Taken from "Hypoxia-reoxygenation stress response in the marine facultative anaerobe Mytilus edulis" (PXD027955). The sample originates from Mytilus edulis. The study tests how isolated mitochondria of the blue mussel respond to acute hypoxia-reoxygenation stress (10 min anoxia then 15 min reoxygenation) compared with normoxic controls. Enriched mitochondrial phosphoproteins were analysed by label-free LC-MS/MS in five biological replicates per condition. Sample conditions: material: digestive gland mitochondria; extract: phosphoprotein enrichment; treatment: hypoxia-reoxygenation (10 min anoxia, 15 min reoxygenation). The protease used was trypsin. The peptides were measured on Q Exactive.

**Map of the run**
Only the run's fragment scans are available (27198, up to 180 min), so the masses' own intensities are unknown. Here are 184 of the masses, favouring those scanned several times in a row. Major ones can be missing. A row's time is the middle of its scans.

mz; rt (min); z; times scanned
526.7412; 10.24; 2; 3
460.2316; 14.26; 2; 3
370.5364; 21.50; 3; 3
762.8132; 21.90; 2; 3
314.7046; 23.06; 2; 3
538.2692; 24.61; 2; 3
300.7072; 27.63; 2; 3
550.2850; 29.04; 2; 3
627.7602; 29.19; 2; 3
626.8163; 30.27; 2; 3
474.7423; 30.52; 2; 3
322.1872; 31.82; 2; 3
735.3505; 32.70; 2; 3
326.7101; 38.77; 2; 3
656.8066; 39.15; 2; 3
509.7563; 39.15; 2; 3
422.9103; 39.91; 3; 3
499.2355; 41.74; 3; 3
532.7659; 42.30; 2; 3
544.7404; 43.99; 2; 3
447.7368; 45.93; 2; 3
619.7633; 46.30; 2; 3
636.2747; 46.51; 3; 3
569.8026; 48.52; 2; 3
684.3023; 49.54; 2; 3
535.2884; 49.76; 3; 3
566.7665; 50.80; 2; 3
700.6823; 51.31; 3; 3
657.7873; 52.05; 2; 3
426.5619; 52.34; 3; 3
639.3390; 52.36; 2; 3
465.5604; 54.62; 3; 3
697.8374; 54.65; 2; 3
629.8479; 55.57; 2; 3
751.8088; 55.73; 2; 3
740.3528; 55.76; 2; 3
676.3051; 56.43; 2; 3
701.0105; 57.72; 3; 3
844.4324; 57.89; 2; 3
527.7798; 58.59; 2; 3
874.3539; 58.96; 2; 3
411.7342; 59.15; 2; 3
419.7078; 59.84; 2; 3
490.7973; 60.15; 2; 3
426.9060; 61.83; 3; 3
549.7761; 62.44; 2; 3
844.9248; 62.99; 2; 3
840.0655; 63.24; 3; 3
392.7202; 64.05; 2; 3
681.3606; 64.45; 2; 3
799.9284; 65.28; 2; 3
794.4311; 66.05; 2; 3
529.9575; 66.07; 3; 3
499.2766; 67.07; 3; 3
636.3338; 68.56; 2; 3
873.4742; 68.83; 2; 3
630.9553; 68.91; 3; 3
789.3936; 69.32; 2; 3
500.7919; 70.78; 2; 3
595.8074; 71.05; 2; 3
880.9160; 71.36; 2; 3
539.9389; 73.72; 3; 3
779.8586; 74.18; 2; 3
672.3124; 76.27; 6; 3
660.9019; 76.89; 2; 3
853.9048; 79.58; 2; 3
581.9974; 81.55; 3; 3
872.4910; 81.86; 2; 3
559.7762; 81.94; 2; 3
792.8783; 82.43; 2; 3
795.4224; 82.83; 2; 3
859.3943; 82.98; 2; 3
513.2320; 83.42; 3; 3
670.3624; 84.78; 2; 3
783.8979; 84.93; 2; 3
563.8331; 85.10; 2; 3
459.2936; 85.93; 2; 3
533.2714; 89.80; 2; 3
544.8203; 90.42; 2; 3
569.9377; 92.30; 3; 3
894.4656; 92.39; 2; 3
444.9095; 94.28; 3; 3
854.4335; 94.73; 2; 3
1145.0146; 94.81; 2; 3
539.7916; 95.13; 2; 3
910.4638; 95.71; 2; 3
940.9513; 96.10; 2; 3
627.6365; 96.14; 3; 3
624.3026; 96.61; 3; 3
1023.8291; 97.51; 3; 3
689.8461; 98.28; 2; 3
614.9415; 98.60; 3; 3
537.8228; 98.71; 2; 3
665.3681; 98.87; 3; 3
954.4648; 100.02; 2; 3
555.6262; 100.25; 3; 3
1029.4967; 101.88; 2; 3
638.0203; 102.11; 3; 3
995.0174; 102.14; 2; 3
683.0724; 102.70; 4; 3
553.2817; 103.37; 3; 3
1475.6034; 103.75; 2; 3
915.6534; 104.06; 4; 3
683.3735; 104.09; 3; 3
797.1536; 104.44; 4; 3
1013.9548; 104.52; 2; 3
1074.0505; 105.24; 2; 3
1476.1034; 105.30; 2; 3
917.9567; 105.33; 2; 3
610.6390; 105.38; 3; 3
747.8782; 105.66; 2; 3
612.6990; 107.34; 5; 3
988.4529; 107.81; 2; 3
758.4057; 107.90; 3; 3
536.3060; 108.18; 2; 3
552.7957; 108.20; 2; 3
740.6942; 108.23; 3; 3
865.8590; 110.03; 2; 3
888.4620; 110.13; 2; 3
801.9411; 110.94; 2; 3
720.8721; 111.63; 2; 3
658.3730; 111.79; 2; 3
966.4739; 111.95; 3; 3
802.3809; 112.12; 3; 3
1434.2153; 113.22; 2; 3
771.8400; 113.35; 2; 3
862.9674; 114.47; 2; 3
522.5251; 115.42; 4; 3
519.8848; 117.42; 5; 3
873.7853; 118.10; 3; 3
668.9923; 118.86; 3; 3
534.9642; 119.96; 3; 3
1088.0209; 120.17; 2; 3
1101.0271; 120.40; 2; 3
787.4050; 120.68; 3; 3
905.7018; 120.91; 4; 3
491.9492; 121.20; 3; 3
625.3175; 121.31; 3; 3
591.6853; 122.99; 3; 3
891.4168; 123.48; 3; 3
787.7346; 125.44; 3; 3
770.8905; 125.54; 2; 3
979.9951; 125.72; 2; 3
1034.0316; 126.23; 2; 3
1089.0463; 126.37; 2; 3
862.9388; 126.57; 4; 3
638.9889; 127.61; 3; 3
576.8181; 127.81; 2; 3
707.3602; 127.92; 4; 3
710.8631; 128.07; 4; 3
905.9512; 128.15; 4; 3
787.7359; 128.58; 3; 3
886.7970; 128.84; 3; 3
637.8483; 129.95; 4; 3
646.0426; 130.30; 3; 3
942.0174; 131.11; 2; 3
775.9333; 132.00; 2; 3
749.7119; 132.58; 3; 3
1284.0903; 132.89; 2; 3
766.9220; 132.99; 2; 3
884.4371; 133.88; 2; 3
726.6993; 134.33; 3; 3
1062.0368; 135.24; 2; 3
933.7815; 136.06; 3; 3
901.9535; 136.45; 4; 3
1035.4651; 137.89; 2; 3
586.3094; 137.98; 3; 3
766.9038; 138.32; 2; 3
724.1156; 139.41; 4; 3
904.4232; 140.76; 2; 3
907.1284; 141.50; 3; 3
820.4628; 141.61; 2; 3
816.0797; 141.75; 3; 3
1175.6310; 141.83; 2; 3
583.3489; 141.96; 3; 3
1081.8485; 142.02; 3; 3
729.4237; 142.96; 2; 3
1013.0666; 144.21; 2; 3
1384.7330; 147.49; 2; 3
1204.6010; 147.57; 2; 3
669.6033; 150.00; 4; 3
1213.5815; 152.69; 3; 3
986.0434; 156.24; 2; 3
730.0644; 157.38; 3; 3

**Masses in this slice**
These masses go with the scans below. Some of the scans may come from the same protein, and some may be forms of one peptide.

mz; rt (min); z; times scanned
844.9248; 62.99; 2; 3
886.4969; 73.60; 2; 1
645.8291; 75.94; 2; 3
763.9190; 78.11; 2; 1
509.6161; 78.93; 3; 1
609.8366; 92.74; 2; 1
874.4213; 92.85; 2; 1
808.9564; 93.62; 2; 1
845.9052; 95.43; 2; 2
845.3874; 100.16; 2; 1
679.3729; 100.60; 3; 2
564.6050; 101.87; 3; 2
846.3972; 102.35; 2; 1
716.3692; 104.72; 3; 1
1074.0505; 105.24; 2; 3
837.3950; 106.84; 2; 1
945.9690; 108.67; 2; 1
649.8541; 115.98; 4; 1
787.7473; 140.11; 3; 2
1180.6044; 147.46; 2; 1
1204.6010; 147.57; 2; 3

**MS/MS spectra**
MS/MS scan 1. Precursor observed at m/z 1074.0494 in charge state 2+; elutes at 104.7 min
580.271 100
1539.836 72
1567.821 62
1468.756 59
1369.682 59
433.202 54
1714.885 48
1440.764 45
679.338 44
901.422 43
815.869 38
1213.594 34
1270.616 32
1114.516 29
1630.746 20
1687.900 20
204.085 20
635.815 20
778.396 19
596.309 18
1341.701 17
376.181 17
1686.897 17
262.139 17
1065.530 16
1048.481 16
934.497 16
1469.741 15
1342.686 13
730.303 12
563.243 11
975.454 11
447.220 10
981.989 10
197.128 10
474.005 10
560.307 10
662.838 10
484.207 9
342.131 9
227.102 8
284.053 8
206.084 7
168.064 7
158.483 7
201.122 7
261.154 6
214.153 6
ID: GMALNLERDNVGVVVFGNDK, 0.90
Fragment ions: y_5 580.271, b_15 1567.821, b_14 1468.756, b_13 1369.682, y_4 433.202, b_16 1714.885, a_14 1440.764, y_6 679.338, b_11 1213.594, b_12 1270.616, b_10 1114.516, a_16 M+1 1687.900, b_12^2 635.815, y_3 376.181, a_16 1686.897, y_2 262.139, prec-NH3^2 1065.530, y_9 934.497, y_5-NH3 563.243

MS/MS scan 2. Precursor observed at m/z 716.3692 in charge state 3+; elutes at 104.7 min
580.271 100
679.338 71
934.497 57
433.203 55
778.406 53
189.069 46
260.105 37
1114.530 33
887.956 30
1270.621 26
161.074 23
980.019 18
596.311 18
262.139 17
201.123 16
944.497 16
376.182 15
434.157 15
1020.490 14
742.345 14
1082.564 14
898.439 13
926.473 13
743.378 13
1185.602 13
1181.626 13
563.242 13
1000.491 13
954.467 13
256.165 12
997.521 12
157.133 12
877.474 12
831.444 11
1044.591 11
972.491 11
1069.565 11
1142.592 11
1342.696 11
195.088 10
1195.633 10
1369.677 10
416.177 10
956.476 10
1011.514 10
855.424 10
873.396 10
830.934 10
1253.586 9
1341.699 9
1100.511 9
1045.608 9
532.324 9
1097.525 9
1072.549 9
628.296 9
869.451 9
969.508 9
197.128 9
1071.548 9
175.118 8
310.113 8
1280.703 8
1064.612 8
Same neutral mass as scan 1, in a different charge state and at about the same time. Recurring here: scan 1's b_12, b_13, y_2, y_3, y_4, y_5, y_6 and y_9.
ID: GMALNLERDNVGVVVFGNDK, 0.99
Fragment ions: y_5 580.271, y_6 679.338, y_9 934.497, y_4 433.203, y_7 778.406, b_2 189.069, b_3 260.105, b_10 1114.530, y_16^2 887.956, b_12 1270.621, a_2 161.074, y_18^2 980.019, y_2 262.139, y_17^2 944.497, y_3 376.182, y_5-NH3 563.242, b_9 1000.491, internal VGV 256.165, y_8 877.474, a_9 972.491, a_13 M+1 1342.696, b_13 1369.677, y_4-NH3 416.177, y_15^2 830.934, b_12-NH3 1253.586, a_13 1341.699

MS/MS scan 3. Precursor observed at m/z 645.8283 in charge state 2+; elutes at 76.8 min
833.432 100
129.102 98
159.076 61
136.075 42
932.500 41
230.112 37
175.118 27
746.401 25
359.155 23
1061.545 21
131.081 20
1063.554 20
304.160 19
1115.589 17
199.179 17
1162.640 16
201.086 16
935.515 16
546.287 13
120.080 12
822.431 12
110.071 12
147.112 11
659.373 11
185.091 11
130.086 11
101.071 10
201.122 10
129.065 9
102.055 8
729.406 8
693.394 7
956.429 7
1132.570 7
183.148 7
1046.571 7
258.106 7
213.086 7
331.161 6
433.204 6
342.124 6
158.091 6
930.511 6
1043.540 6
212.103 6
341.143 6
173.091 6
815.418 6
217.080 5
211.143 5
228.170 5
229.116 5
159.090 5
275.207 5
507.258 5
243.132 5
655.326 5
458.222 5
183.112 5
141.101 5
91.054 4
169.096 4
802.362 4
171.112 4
ID: TGAEVSSILEER, 0.99
Fragment ions: y_7 833.432, b_2 159.076, y_8 932.500, b_3 230.112, y_1 175.118, y_6 746.401, b_4 359.155, y_9 1061.545, a_2 131.081, y_2 304.160, internal AE 201.086, y_4 546.287, y_5 659.373, internal GA-CO 101.071, internal SI 201.122, internal GA 129.065, imm E 102.055, y_10 1132.570, internal GAE 258.106, a_4 331.161, y_3 433.204, y_1-NH3 158.091, y_9-H2O 1043.540, b_3-H2O 212.103, b_4-H2O 341.143, internal AE-CO 173.091, y_7-H2O 815.418, internal EV 229.116, internal LE 243.132, b_5 458.222, internal SI-H2O 183.112

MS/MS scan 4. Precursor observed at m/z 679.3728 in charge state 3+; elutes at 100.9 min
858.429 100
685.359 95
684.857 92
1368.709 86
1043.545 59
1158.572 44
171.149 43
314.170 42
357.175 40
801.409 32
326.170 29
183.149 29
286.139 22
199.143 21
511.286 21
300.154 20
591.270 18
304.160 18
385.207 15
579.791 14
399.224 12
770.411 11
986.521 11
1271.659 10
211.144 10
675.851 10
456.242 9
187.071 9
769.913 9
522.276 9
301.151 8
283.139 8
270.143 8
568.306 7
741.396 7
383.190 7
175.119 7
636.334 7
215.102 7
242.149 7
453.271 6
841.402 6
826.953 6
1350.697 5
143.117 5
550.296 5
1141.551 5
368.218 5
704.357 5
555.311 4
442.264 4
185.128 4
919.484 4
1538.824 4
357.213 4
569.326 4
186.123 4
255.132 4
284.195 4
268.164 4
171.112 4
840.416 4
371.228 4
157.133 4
ID: VVDALGIPIDGKGPLGTEER, 0.99
Fragment ions: y_8 858.429, y_13^2 M+1 685.359, y_13^2 684.857, y_13 1368.709, y_10 1043.545, y_11 1158.572, a_2 171.149, b_3 314.170, internal DALG 357.175, y_7 801.409, internal PID 326.170, internal IP-CO 183.149, internal VDA 286.139, b_2 199.143, internal PIDGK 511.286, internal DAL 300.154, y_5 591.270, y_2 304.160, b_4 385.207, y_11^2 579.791, internal VDAL 399.224, y_15^2 M+1 770.411, y_9 986.521, y_12 1271.659, internal IP 211.144, y_13-H2O^2 675.851, internal DA 187.071, y_15^2 769.913, y_10^2 522.276, internal DGK 301.151, internal PIDGKG 568.306, y_14^2 741.396, internal PIDG 383.190, y_1 175.119, y_12^2 636.334, internal VD 215.102, internal ALG 242.149, y_8-NH3 841.402, y_13-H2O 1350.697, internal LG-CO 143.117, y_11-NH3 1141.551, y_6 704.357, b_6 555.311, internal AL 185.128, y_18^2 919.484, y_15 1538.824, a_4 357.213, internal GK 186.123, internal LGI 284.195, internal GIP 268.164, internal LG 171.112, y_8-H2O 840.416, internal AL-CO 157.133

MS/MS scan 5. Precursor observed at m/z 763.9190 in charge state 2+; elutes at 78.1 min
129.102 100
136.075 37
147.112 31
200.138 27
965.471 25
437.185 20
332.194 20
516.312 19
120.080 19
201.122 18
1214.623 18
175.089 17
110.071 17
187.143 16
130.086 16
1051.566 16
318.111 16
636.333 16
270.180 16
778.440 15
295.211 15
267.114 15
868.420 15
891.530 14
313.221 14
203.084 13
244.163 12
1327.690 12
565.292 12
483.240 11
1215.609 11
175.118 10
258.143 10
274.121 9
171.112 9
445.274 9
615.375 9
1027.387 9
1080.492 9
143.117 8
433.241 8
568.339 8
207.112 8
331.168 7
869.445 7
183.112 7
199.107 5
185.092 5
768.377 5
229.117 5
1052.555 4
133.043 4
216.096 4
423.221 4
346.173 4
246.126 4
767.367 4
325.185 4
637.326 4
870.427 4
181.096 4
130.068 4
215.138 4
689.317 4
ID: AKLYC(cam)IYVAIGQK, 0.99
Fragment ions: y_1-H2O 129.102, imm Y 136.075, y_1 147.112, b_2 200.138, internal LYC(cam) 437.185, y_3 332.194, y_5 516.312, y_10 1214.623, y_1-NH3 130.086, y_9 1051.566, y_7 778.440, b_3-H2O 295.211, y_8 891.530, b_3 313.221, y_11 1327.690, y_2-NH3 258.143, y_4 445.274, y_6 615.375, b_2-NH3 183.112, imm C(cam) 133.043

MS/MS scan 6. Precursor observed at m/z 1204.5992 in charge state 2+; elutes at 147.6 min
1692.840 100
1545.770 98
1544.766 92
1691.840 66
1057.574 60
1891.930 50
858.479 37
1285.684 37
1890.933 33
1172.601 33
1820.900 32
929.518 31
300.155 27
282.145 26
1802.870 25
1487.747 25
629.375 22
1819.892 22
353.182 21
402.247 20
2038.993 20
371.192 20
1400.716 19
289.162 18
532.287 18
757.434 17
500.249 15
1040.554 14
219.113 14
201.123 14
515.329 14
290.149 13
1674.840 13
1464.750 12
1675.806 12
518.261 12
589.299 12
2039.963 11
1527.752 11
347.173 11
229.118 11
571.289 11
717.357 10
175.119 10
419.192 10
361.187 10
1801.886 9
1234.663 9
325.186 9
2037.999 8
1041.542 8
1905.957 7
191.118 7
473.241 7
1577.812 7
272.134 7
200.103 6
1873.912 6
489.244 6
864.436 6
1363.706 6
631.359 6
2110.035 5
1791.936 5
ID: EVAAFAQFGSDLDQATQNLLNR, 0.99
Fragment ions: y_15 M+1 1692.840, y_14 M+1 1545.770, y_14 1544.766, y_15 1691.840, y_9 1057.574, y_17 M+1 1891.930, y_7 858.479, y_11 1285.684, y_17 1890.933, y_10 1172.601, y_16 M+1 1820.900, y_8 929.518, b_3 300.155, b_3-H2O 282.145, y_16-NH3 1802.870, y_13 1487.747, y_5 629.375, y_16 1819.892, b_4-H2O 353.182, y_3 402.247, b_4 371.192, y_12 1400.716, y_2 289.162, y_6 757.434, b_5-H2O 500.249, y_9-NH3 1040.554, internal AF 219.113, a_2 201.123, y_4 515.329, internal AAF 290.149, b_5 518.261, b_6 589.299, y_14-NH3 1527.752, internal FAQ 347.173, b_2 229.118, b_6-H2O 571.289, b_7 717.357, y_1 175.119, internal AAFA 361.187, y_16-H2O 1801.886, y_18 2037.999, internal AF-CO 191.118, y_2-NH3 272.134, internal AQ 200.103, y_17-NH3 1873.912

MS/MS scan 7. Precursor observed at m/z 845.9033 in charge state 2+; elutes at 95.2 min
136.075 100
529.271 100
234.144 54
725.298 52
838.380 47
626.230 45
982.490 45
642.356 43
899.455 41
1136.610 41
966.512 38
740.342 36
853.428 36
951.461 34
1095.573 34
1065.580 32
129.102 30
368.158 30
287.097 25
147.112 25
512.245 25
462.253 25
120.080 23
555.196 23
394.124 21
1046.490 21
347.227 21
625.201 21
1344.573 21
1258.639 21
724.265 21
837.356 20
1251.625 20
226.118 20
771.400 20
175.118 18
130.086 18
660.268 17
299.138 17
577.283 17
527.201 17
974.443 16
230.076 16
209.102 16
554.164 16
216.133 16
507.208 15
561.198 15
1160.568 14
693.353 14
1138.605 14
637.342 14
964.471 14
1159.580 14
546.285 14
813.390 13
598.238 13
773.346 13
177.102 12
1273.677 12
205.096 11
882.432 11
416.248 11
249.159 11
ID: DNGMHAVIIYDDLSK, 0.90
Fragment ions: imm Y 136.075, y_2 234.144, b_7 725.298, b_8 838.380, b_6 626.230, y_10 1136.610, y_8 966.512, y_6 740.342, y_7 853.428, b_9 951.461, y_9 1065.580, y_1-H2O 129.102, b_3 287.097, y_1 147.112, y_4 462.253, b_5 555.196, internal YDD 394.124, y_3 347.227, b_12 1344.573, y_1-NH3 130.086, y_5 577.283, a_5 527.201, b_2 230.076, internal HA 209.102, y_2-H2O 216.133, internal IYDD 507.208, y_11^2 637.342, a_6 598.238, y_11 1273.677

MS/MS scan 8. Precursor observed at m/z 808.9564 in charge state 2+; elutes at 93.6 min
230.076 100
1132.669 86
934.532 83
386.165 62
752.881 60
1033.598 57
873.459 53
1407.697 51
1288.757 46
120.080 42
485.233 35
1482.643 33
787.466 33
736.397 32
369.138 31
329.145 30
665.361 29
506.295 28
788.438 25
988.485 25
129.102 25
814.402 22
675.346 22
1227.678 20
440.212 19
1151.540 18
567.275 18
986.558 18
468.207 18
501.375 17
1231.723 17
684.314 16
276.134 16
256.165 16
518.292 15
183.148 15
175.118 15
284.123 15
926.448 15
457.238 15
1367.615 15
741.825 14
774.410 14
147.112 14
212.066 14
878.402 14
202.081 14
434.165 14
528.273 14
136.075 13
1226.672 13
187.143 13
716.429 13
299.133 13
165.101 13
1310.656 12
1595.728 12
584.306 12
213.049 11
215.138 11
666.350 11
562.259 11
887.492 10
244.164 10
ID: DNVGVVVFGNDKLIK, 0.98
Fragment ions: b_2 230.076, y_10 1132.669, y_8 934.532, b_4 386.165, y_9 1033.598, y_12 1288.757, imm F 120.080, b_5 485.233, y_7 787.466, b_4-NH3 369.138, b_3 329.145, b_7-H2O 665.361, y_1-H2O 129.102, b_6-NH3 567.275, b_5-NH3 468.207, y_4 501.375, internal VGV 256.165, a_5 457.238, y_1 147.112, b_2-H2O 212.066, a_2 202.081, internal FGND 434.165, b_6 584.306, b_2-NH3 213.049, b_7-NH3 666.350
Likely also present: ITNNEEEIDDTYDHAFLTER (3+, m/z 809.03): y_1 175.118, b_2 215.138, y_4 518.292, y_6 736.397, y_7 873.459, y_8 988.485, y_9 1151.540, y_11 1367.615, y_12 1482.643, y_13 1595.728

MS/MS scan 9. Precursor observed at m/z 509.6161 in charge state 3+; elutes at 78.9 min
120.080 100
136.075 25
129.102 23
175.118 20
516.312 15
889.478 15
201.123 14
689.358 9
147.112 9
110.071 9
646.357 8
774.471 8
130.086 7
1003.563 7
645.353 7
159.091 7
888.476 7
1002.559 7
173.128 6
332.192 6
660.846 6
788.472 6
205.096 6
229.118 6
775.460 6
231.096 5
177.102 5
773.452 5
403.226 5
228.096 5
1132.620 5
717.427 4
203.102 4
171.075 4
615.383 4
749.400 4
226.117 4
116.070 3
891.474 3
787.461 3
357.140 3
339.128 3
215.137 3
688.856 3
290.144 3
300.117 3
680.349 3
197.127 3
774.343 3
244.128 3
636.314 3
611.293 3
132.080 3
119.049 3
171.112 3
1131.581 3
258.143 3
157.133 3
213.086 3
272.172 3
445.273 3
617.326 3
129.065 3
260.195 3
The same neutral mass as scan 5, in a different charge state. The peaks in common include that scan's y_1, y_3, y_4, y_5 and y_6.
ID: AKLYC(cam)IYVAIGQK, 0.99
Fragment ions: imm Y 136.075, y_1-H2O 129.102, y_5 516.312, y_1 147.112, y_1-NH3 130.086, y_3 332.192, y_6 615.383, b_6 749.400, b_5 636.314, y_2-NH3 258.143, y_4 445.273

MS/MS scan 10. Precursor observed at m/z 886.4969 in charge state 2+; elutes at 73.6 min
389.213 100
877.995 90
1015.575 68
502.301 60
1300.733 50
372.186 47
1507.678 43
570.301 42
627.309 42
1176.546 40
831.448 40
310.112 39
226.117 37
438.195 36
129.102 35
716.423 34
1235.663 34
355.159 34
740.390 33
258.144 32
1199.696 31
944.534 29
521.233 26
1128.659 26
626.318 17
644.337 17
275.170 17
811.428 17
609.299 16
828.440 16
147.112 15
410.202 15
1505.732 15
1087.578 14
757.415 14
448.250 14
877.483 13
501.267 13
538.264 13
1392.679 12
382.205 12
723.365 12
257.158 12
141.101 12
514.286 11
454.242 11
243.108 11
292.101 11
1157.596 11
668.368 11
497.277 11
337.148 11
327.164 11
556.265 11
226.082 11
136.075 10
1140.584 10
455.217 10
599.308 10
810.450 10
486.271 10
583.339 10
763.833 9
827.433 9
ID: QTGK(cam)TAIAIDTIINQK, 0.70
Fragment ions: y_3 389.213, prec-NH3^2 877.995, y_9 1015.575, y_4 502.301, y_12 1300.733, y_3-NH3 372.186, b_11-H2O^2 570.301, b_6-NH3 627.309, y_7 831.448, y_1-H2O 129.102, y_6 716.423, b_7-NH3 740.390, y_2-NH3 258.144, y_11 1199.696, y_8 944.534, y_10 1128.659, b_6-H2O 626.318, b_6 644.337, y_2 275.170, b_8-NH3 811.428, b_8 828.440, y_1 147.112, b_7 757.415, prec-H2O^2 877.483, y_2-H2O 257.158, b_4-H2O 454.242, internal NQ 243.108, b_11 1157.596, b_5-NH3 556.265, b_11-NH3 1140.584, b_4-NH3 455.217, b_8-H2O 810.450

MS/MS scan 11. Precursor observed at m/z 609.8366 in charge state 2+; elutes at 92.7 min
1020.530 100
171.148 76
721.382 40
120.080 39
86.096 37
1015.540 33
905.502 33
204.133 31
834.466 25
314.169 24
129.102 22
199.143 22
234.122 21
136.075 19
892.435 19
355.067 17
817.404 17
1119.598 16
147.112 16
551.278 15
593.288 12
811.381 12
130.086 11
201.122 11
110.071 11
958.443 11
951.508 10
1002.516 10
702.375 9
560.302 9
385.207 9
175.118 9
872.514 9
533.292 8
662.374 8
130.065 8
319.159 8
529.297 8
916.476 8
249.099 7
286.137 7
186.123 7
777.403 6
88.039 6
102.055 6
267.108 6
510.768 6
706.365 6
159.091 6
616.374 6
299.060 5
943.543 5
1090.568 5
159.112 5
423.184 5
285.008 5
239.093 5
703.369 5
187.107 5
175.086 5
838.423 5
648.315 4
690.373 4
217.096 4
ID: unknown

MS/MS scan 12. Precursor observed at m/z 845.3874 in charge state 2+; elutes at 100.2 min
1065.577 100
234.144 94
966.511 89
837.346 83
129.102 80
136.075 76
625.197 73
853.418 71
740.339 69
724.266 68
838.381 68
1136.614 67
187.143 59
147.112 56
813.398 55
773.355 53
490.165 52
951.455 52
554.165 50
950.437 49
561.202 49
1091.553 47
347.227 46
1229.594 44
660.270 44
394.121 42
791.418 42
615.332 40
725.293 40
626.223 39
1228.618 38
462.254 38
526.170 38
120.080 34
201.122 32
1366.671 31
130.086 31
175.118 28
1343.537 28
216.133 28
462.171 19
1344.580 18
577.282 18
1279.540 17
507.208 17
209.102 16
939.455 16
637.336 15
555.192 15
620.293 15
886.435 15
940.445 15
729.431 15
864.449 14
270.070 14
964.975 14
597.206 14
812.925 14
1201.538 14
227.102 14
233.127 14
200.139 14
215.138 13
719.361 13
Compared with scan 7, the neutral mass is about 1.03 Da lighter. Recurring here: scan 7's y_4, y_5, y_6, y_7, y_8, y_9, y_10 and y_11^2. Shifted by that mass: that scan's b_5 to 554.165, b_6 to 625.197, b_7 to 724.266, b_8 to 837.346, b_9 to 950.437.
ID: DN(-nh3)GM(ox)HAVIIYDDLSK, 0.70
Fragment ions: y_9 1065.577, y_2 234.144, y_8 966.511, b_8 837.346, y_1-H2O 129.102, imm Y 136.075, b_6 625.197, y_7 853.418, y_6 740.339, b_7 724.266, y_10 1136.614, y_1 147.112, b_8-CH4SO 773.355, b_5-CH4SO 490.165, b_5 554.165, b_9 950.437, b_6-CH4SO 561.202, y_3 347.227, b_7-CH4SO 660.270, internal YDD 394.121, y_4 462.254, a_5 526.170, internal LS 201.122, y_1-NH3 130.086, b_12 1343.537, y_2-H2O 216.133, y_5 577.282, internal IYDD 507.208, internal HA 209.102, y_11^2 637.336, b_9-CH4SO 886.435, b_3 270.070, a_6 597.206

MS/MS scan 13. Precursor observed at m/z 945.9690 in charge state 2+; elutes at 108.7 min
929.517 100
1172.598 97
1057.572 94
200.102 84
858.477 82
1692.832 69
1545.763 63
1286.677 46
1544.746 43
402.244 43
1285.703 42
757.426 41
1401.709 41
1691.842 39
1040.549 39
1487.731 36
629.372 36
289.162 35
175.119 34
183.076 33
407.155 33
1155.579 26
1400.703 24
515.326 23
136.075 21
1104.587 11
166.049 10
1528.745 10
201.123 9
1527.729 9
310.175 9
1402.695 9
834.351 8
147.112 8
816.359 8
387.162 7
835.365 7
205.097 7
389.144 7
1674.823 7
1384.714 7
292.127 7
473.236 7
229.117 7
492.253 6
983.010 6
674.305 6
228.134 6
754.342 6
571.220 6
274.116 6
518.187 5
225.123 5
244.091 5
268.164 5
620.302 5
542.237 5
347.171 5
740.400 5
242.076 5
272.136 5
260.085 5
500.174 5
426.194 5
Relative to scan 6, the neutral mass is about 517.26 Da lighter. Shared peaks include scan 6's y_8, y_9, y_10, y_11, y_12, y_13, y_14 and y_15. Shifted by that mass: that scan's b_7 to 200.102 (b_2 here).
ID: AQFGSDLDQATQNLLNR, 0.99
Fragment ions: y_8 929.517, y_10 1172.598, y_9 1057.572, b_2 200.102, y_7 858.477, y_15 M+1 1692.832, y_14 M+1 1545.763, y_14 1544.746, y_3 402.244, y_11 1285.703, y_6 757.426, y_12 M+1 1401.709, y_15 1691.842, y_9-NH3 1040.549, y_13 1487.731, y_5 629.372, y_2 289.162, y_1 175.119, b_2-NH3 183.076, internal FGSD 407.155, y_10-NH3 1155.579, y_12 1400.703, y_4 515.326, y_14-NH3 M+1 1528.745, internal DL-CO 201.123, y_14-NH3 1527.729, b_8 834.351, b_8-H2O 816.359, b_4-NH3 387.162, internal FG 205.097, y_15-NH3 1674.823, internal FGS 292.127, internal DL 229.117, internal NL 228.134, internal FGS-H2O 274.116, internal DQ 244.091, b_3 347.171, y_6-NH3 740.400, internal GSD-H2O 242.076, y_2-NH3 272.136, internal GSD 260.085

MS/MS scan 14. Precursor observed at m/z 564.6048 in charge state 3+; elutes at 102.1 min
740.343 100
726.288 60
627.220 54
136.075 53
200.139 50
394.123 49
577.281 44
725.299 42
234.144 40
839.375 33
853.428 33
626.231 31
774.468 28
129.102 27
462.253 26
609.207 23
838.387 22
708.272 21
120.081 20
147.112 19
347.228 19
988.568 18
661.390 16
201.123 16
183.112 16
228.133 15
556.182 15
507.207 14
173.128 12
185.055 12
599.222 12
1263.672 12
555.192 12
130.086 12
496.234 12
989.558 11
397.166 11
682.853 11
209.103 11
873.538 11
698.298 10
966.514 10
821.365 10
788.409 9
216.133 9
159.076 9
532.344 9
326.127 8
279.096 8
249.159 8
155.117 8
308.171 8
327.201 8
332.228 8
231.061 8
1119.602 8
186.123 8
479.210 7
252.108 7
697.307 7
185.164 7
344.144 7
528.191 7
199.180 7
Against scan 7, this peptide measures about 1.00 Da heavier. The peaks in common include scan 7's y_1, y_2, y_3, y_4, y_5, y_6, y_7 and y_8. Moved by the same mass: scan 7's b_6 to 627.220, b_7 to 726.288, b_8 to 839.375.
ID: DN(deam)GMHAVIIYDDLSK, 0.98
Fragment ions: y_6 740.343, b_7 726.288, b_6 627.220, imm Y 136.075, internal YDD 394.123, y_5 577.281, y_2 234.144, b_8 839.375, y_7 853.428, y_1-H2O 129.102, y_4 462.253, b_6-H2O 609.207, b_7-H2O 708.272, y_1 147.112, y_3 347.228, internal LS 201.123, internal LS-H2O 183.112, b_5 556.182, internal IYDD 507.207, internal LS-CO 173.128, a_6 599.222, y_1-NH3 130.086, internal GMHA 397.166, internal HA 209.103, y_8 966.514, b_8-H2O 821.365, y_2-H2O 216.133, internal GMH 326.127, internal YD 279.096, internal HAV 308.171, b_2 231.061, y_10-NH3 1119.602, internal DDL 344.144

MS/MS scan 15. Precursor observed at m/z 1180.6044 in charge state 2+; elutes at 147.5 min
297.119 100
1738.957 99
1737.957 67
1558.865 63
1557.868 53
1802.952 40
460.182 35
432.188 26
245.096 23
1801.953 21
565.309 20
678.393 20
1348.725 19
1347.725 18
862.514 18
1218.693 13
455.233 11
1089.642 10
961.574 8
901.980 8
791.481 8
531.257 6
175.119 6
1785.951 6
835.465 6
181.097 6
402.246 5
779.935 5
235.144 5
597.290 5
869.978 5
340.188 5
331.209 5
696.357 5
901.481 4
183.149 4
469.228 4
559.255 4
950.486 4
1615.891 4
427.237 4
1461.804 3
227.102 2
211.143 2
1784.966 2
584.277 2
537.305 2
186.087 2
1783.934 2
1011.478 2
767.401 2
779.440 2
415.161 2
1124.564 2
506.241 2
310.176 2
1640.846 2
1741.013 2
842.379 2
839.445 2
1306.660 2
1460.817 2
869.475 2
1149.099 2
ID: (pyro)-QGQYVPM(ox)PIEEQVAIIYAGVR, 0.99
Fragment ions: b_3 297.119, y_16-CH4SO M+1 1738.957, y_16-CH4SO 1737.957, y_14 M+1 1558.865, y_14 1557.868, y_16 M+1 1802.952, b_4 460.182, a_4 432.188, internal PM(ox) 245.096, y_16 1801.953, y_5 565.309, y_6 678.393, y_12 M+1 1348.725, y_12 1347.725, y_8 862.514, y_11 1218.693, internal PM(ox)PI 455.233, y_10 1089.642, y_9 961.574, y_16^2 M+1 901.980, y_7 791.481, a_5 531.257, y_1 175.119, y_4 402.246, internal PIEEQ 597.290, internal PIE 340.188, y_3 331.209, internal PIEEQV 696.357, y_16^2 901.481, internal PI-CO 183.149, internal PIEE 469.228, b_5 559.255, internal PI 211.143, internal PM(ox)PIE 584.277, internal GQ 186.087, y_16-H2O 1783.934, y_14^2 779.440, y_13 1460.817, y_16-CH4SO^2 869.475

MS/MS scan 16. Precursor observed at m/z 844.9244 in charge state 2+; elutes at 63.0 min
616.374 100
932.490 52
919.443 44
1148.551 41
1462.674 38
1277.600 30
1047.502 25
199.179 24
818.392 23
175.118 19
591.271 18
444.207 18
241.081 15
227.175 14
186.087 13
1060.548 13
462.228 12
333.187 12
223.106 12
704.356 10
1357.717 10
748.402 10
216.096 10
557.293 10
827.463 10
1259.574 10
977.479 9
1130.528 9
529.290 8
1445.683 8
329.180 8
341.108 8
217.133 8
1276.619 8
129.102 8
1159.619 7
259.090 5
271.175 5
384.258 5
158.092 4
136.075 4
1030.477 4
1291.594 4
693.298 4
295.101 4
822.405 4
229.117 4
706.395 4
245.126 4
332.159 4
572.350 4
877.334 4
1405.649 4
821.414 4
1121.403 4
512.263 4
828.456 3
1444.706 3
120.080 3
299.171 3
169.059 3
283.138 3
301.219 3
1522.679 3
ID: ILGQQ(deam)TQTNLEETGR, 0.75; or ILGQ(deam)QTQTNLEETGR, 0.20
Fragment ions for the first candidate: y_8 919.443, y_10 1148.551, y_13 1462.674, y_11 1277.600, y_9 1047.502, a_2 199.179, y_7 818.392, y_1 175.118, y_5 591.271, internal EE-H2O 241.081, b_2 227.175, internal GQ 186.087, y_4 462.228, y_3 333.187, y_6 704.356, internal TN 216.096, y_11-H2O 1259.574, internal TNL 329.180, internal EE 259.090, y_1-NH3 158.092, y_9-NH3 1030.477, y_12 1405.649, internal LGQ 299.171

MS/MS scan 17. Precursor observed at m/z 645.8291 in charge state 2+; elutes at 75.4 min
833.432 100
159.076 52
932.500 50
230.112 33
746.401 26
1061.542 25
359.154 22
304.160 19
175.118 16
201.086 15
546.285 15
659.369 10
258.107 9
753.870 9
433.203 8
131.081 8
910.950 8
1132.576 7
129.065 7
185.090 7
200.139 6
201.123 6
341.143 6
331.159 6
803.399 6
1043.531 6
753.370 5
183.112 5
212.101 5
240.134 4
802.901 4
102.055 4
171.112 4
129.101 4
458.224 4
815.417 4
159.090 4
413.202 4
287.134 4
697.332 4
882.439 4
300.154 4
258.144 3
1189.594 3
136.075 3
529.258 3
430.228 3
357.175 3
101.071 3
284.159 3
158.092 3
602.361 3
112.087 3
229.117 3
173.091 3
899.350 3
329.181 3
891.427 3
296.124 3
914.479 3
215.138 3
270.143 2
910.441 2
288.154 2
The same precursor as scan 3. Recurring here: that scan's y_3, y_4, y_5, y_6, y_7, y_8, y_9 and y_10.
ID: TGAEVSSILEER, 0.99
Fragment ions: y_7 833.432, b_2 159.076, y_8 932.500, b_3 230.112, y_6 746.401, y_9 1061.542, b_4 359.154, y_2 304.160, y_1 175.118, internal AE 201.086, y_4 546.285, y_5 659.369, internal GAE 258.107, y_3 433.203, a_2 131.081, y_10 1132.576, internal GA 129.065, internal SI 201.123, b_4-H2O 341.143, a_4 331.159, y_9-H2O 1043.531, internal SI-H2O 183.112, b_3-H2O 212.101, imm E 102.055, b_5 458.224, y_7-H2O 815.417, y_2-NH3 287.134, internal AEV 300.154, y_11 1189.594, y_4-NH3 529.258, a_5 430.228, internal GAEV 357.175, internal GA-CO 101.071, y_1-NH3 158.092, imm R-NH3 112.087, internal EV 229.117, internal AE-CO 173.091, internal SSI-H2O 270.143, internal SSI 288.154

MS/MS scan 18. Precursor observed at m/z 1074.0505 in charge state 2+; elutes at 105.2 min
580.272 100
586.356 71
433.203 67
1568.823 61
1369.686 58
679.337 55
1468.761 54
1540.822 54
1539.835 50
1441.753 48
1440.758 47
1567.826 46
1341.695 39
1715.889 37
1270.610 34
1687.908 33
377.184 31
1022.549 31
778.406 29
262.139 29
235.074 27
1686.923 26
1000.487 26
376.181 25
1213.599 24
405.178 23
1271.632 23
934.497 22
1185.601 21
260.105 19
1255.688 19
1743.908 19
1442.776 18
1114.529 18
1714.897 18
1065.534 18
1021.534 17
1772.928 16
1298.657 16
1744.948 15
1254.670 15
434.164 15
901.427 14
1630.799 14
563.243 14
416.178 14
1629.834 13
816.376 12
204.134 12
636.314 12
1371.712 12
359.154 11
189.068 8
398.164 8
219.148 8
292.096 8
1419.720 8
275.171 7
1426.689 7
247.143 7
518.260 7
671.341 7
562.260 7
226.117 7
Same neutral mass as scan 2, in a different charge state. Shared peaks include scan 2's b_13, y_2, y_3, y_4, y_5, y_6, y_7 and y_9.
ID: GMALNLERDNVGVVVFGNDK, 0.99
Fragment ions: y_5 580.272, y_4 433.203, b_15 M+1 1568.823, b_13 1369.686, y_6 679.337, b_14 1468.761, a_15 1539.835, a_14 M+1 1441.753, a_14 1440.758, b_15 1567.826, a_13 1341.695, b_12 1270.610, y_7 778.406, y_2 262.139, b_9 1000.487, y_3 376.181, b_11 1213.599, y_9 934.497, a_11 1185.601, b_3 260.105, b_10 1114.529, b_16 1714.897, prec-NH3^2 1065.534, internal FGND 434.164, y_5-NH3 563.243, y_4-NH3 416.178, y_3-NH3 359.154, b_2 189.068, internal VF-CO 219.148, internal VF 247.143, y_5-H2O 562.260

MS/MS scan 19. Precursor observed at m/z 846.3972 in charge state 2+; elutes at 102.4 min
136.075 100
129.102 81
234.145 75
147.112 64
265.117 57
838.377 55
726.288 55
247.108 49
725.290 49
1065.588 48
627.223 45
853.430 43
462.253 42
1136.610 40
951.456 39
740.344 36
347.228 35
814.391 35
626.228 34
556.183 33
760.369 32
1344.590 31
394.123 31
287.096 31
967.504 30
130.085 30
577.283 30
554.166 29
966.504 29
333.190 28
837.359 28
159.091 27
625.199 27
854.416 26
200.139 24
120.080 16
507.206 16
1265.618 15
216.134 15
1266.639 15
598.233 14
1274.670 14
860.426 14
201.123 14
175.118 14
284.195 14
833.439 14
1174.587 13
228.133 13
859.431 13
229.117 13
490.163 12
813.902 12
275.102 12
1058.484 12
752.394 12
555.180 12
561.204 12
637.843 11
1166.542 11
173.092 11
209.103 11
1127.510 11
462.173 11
The same neutral mass and time as scan 14, whose b_7, y_2, y_3, y_4, y_5, y_6, y_7 and y_8 are here too. So this is probably the same peptide, though this scan can't settle it alone.
ID: unknown

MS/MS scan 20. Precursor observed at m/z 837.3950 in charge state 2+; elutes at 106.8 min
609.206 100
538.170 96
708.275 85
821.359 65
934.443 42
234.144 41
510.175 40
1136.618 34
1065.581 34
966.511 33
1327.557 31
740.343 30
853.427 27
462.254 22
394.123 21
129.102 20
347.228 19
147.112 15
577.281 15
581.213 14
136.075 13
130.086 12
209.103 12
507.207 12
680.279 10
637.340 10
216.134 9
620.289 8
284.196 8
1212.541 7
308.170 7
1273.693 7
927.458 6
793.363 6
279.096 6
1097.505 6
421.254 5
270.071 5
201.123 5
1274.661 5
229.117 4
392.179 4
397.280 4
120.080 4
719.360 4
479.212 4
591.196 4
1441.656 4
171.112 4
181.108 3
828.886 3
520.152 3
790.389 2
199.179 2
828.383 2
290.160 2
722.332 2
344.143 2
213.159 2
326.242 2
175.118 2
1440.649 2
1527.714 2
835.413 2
Against scan 7, the neutral mass is about 17.02 Da lighter. The peaks in common include scan 7's y_4, y_5, y_6, y_7, y_8, y_9, y_10 and y_11^2. Moved by the same mass: that scan's b_5 to 538.170, b_6 to 609.206, b_7 to 708.275, b_8 to 821.359, b_9 to 934.443.
ID: DN(-nh3)GMHAVIIYDDLSK, 0.70
Fragment ions: b_6 609.206, b_5 538.170, b_7 708.275, b_8 821.359, b_9 934.443, y_2 234.144, a_5 510.175, y_10 1136.618, y_9 1065.581, y_8 966.511, b_12 1327.557, y_6 740.343, y_7 853.427, y_4 462.254, internal YDD 394.123, y_1-H2O 129.102, y_3 347.228, y_1 147.112, y_5 577.281, a_6 581.213, imm Y 136.075, y_1-NH3 130.086, internal HA 209.103, internal IYDD 507.207, a_7 680.279, y_11^2 637.340, y_2-H2O 216.134, internal AVI 284.196, b_11 1212.541, internal HAV 308.170, a_8 793.363, internal YD 279.096, b_10 1097.505, internal HAVI 421.254, b_3 270.071, internal LS 201.123, internal DL 229.117, internal IYD 392.179, internal AVII 397.280, b_6-H2O 591.196, internal AV 171.112, internal HA-CO 181.108, prec-NH3^2 828.886, prec-H2O^2 828.383, y_6-H2O 722.332, internal DDL 344.143, internal VI 213.159, internal VII 326.242, b_13 1440.649, y_7-H2O 835.413

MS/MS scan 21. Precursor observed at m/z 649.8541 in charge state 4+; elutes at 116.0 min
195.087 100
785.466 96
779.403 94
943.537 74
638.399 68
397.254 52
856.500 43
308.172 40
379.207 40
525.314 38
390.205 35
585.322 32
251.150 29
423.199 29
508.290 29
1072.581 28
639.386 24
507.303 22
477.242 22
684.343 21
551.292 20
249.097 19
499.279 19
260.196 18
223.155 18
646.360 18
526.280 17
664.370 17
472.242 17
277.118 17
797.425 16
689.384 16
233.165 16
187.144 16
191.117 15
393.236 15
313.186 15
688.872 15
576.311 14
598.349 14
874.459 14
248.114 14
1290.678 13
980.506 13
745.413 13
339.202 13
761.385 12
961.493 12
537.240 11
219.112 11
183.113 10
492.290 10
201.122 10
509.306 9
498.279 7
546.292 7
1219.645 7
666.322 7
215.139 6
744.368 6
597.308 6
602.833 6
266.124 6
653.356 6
ID: GHLDKLDPSKITAFESAFLQHIK isolated at M+1, 0.99
Fragment ions: b_2 195.087, y_6 785.466, b_7 779.403, y_8 943.537, y_5 638.399, y_3 397.254, y_7 856.500, b_3 308.172, internal LQH 379.207, y_4 525.314, b_7^2 390.205, internal HL 251.150, b_4 423.199, y_4-NH3 508.290, y_9 1072.581, y_4-H2O 507.303, b_5 551.292, y_2 260.196, internal HL-CO 223.155, b_6-H2O 646.360, internal FLQH 526.280, b_6 664.370, internal DKLD 472.242, internal FE 277.118, internal IT-CO 187.144, internal AF-CO 191.117, y_6^2 393.236, internal PSK 313.186, b_13^2 688.872, y_11 1290.678, b_7-H2O 761.385, internal AF 219.112, internal LQHI 492.290, b_10^2 546.292, y_10 1219.645, internal IT 215.139, b_11^2 602.833, internal QH 266.124, b_12^2 653.356

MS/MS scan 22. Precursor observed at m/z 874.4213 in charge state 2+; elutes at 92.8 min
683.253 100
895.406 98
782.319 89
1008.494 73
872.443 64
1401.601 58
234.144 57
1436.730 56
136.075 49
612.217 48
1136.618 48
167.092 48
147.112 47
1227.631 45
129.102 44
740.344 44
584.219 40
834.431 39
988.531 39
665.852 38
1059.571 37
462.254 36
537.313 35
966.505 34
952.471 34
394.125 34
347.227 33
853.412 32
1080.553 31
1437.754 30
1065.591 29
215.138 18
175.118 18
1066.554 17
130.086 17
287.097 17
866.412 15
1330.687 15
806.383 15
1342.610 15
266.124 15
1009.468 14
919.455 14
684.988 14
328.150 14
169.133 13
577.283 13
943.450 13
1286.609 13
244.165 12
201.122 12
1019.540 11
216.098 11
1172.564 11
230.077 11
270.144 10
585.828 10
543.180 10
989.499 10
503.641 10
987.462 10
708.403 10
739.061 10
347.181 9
Compared with scan 7, this peptide measures about 57.04 Da heavier. Shared peaks include that scan's y_2, y_3, y_4, y_5, y_6, y_8, y_9 and y_10. Moved by the same mass: that scan's b_5 to 612.217, b_6 to 683.253, b_7 to 782.319, b_8 to 895.406, b_9 to 1008.494.
ID: DNGMH(cam)AVIIYDDLSK, 0.75
Fragment ions: b_6 683.253, b_8 895.406, b_7 782.319, b_9 1008.494, b_12 1401.601, y_2 234.144, imm Y 136.075, b_5 612.217, y_10 1136.618, y_1 147.112, y_1-H2O 129.102, y_6 740.344, a_5 584.219, y_11^2 665.852, y_4 462.254, y_8 966.505, internal YDD 394.125, y_3 347.227, y_9 1065.591, y_1-NH3 130.086, b_3 287.097, y_11 1330.687, internal H(cam)A 266.124, y_5 577.283, internal LS 201.122, b_2 230.077

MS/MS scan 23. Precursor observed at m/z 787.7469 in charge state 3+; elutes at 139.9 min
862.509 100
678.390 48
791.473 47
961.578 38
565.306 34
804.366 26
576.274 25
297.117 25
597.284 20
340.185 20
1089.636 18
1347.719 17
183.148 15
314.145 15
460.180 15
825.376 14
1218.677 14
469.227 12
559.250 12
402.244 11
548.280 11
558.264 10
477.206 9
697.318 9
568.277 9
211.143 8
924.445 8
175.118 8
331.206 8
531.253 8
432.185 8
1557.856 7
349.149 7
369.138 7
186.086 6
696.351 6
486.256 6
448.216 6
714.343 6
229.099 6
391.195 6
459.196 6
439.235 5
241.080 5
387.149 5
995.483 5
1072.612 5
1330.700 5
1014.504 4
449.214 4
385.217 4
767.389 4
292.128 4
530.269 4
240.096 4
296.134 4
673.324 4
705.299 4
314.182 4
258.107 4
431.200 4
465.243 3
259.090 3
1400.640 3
Relative to scan 15, the neutral mass is about 1.02 Da heavier. Shared peaks include scan 15's y_6, y_7, y_8, y_9, y_10, y_11, y_12 and y_14.
ID: QGQYVPMPIEEQVAIIYAGVR, 0.99
Fragment ions: y_8 862.509, y_6 678.390, y_7 791.473, y_9 961.578, y_5 565.306, b_7 804.366, b_5 576.274, b_3-NH3 297.117, internal PIEEQ 597.284, internal PIE 340.185, y_10 1089.636, y_12 1347.719, internal PI-CO 183.148, b_3 314.145, b_4-NH3 460.180, y_11 1218.677, internal PIEE 469.227, b_5-NH3 559.250, y_4 402.244, y_5-NH3 548.280, b_5-H2O 558.264, b_4 477.206, internal PMPIEE 697.318, internal PMPIE 568.277, internal PI 211.143, y_1 175.118, y_3 331.206, y_14 1557.856, internal GQY 349.149, internal EEQ-H2O 369.138, b_2 186.086, internal PIEEQV 696.351, internal GQYV 448.216, internal PM 229.099, internal QYV 391.195, b_4-H2O 459.196, internal PMPI 439.235, internal EE-H2O 241.080, internal EEQ 387.149, y_10-NH3 1072.612, y_12-NH3 1330.700, b_9 1014.504, a_4 449.214, y_4-NH3 385.217, internal QY 292.128, internal EQ-H2O 240.096, b_3-H2O 296.134, b_6 673.324, y_3-NH3 314.182, internal EQ 258.107, internal EE 259.090, b_12 1400.640

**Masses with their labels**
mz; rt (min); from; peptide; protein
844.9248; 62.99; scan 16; ILGQQ(deam)TQTNLEETGR (site uncertain); ATP synthase subunit alpha (A0A8S3UNN8)
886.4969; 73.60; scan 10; QTGK(cam)TAIAIDTIINQK (uncertain); ATP synthase subunit alpha (A0A8S3UNN8), if the peptide is right
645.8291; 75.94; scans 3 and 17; TGAEVSSILEER; ATP synthase subunit alpha (A0A8S3UNN8)
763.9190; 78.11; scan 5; AKLYC(cam)IYVAIGQK; ATP synthase subunit alpha (A0A8S3UNN8)
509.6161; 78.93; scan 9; AKLYC(cam)IYVAIGQK; ATP synthase subunit alpha (A0A8S3UNN8)
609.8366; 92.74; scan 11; not assigned; -
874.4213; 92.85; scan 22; DNGMH(cam)AVIIYDDLSK (uncertain); ATP synthase subunit alpha (A0A8S3UNN8), if the peptide is right
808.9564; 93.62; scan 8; DNVGVVVFGNDKLIK; ATP synthase subunit alpha (A0A8S3UNN8)
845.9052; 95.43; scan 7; DNGMHAVIIYDDLSK; ATP synthase subunit alpha (A0A8S3UNN8)
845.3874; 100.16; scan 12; DN(-nh3)GM(ox)HAVIIYDDLSK (uncertain); ATP synthase subunit alpha (A0A8S3UNN8), if the peptide is right
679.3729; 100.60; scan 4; VVDALGIPIDGKGPLGTEER; ATP synthase subunit alpha (A0A8S3UNN8)
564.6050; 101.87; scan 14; DN(deam)GMHAVIIYDDLSK; ATP synthase subunit alpha (A0A8S3UNN8)
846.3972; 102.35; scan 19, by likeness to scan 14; DN(deam)GMHAVIIYDDLSK; ATP synthase subunit alpha (A0A8S3UNN8)
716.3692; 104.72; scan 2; GMALNLERDNVGVVVFGNDK; ATP synthase subunit alpha (A0A8S3UNN8)
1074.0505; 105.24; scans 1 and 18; GMALNLERDNVGVVVFGNDK; ATP synthase subunit alpha (A0A8S3UNN8)
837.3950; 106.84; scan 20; DN(-nh3)GMHAVIIYDDLSK (uncertain); ATP synthase subunit alpha (A0A8S3UNN8), if the peptide is right
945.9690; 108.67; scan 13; AQFGSDLDQATQNLLNR; ATP synthase subunit alpha (A0A8S3UNN8)
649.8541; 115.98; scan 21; GHLDKLDPSKITAFESAFLQHIK isolated at M+1; ATP synthase subunit alpha (A0A8S3UNN8)
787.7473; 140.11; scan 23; QGQYVPMPIEEQVAIIYAGVR; ATP synthase subunit alpha (A0A8S3UNN8)
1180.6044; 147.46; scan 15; (pyro)-QGQYVPM(ox)PIEEQVAIIYAGVR; ATP synthase subunit alpha (A0A8S3UNN8)
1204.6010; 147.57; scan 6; EVAAFAQFGSDLDQATQNLLNR; ATP synthase subunit alpha (A0A8S3UNN8)

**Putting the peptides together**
- Scans 1, 2, 3, 4, 5, 6, 7, 8, 9, 13, 14, 15, 16, 17, 18, 21 and 23: 11 peptides of ATP synthase subunit alpha (MEDL_55948, A0A8S3UNN8). These scans cover residues 45-71, 103-125, 149-168, 239-251, 301-315, 441-462 and 472-515 of its 552 residues. Scans 10, 12, 20 and 22 may belong here too.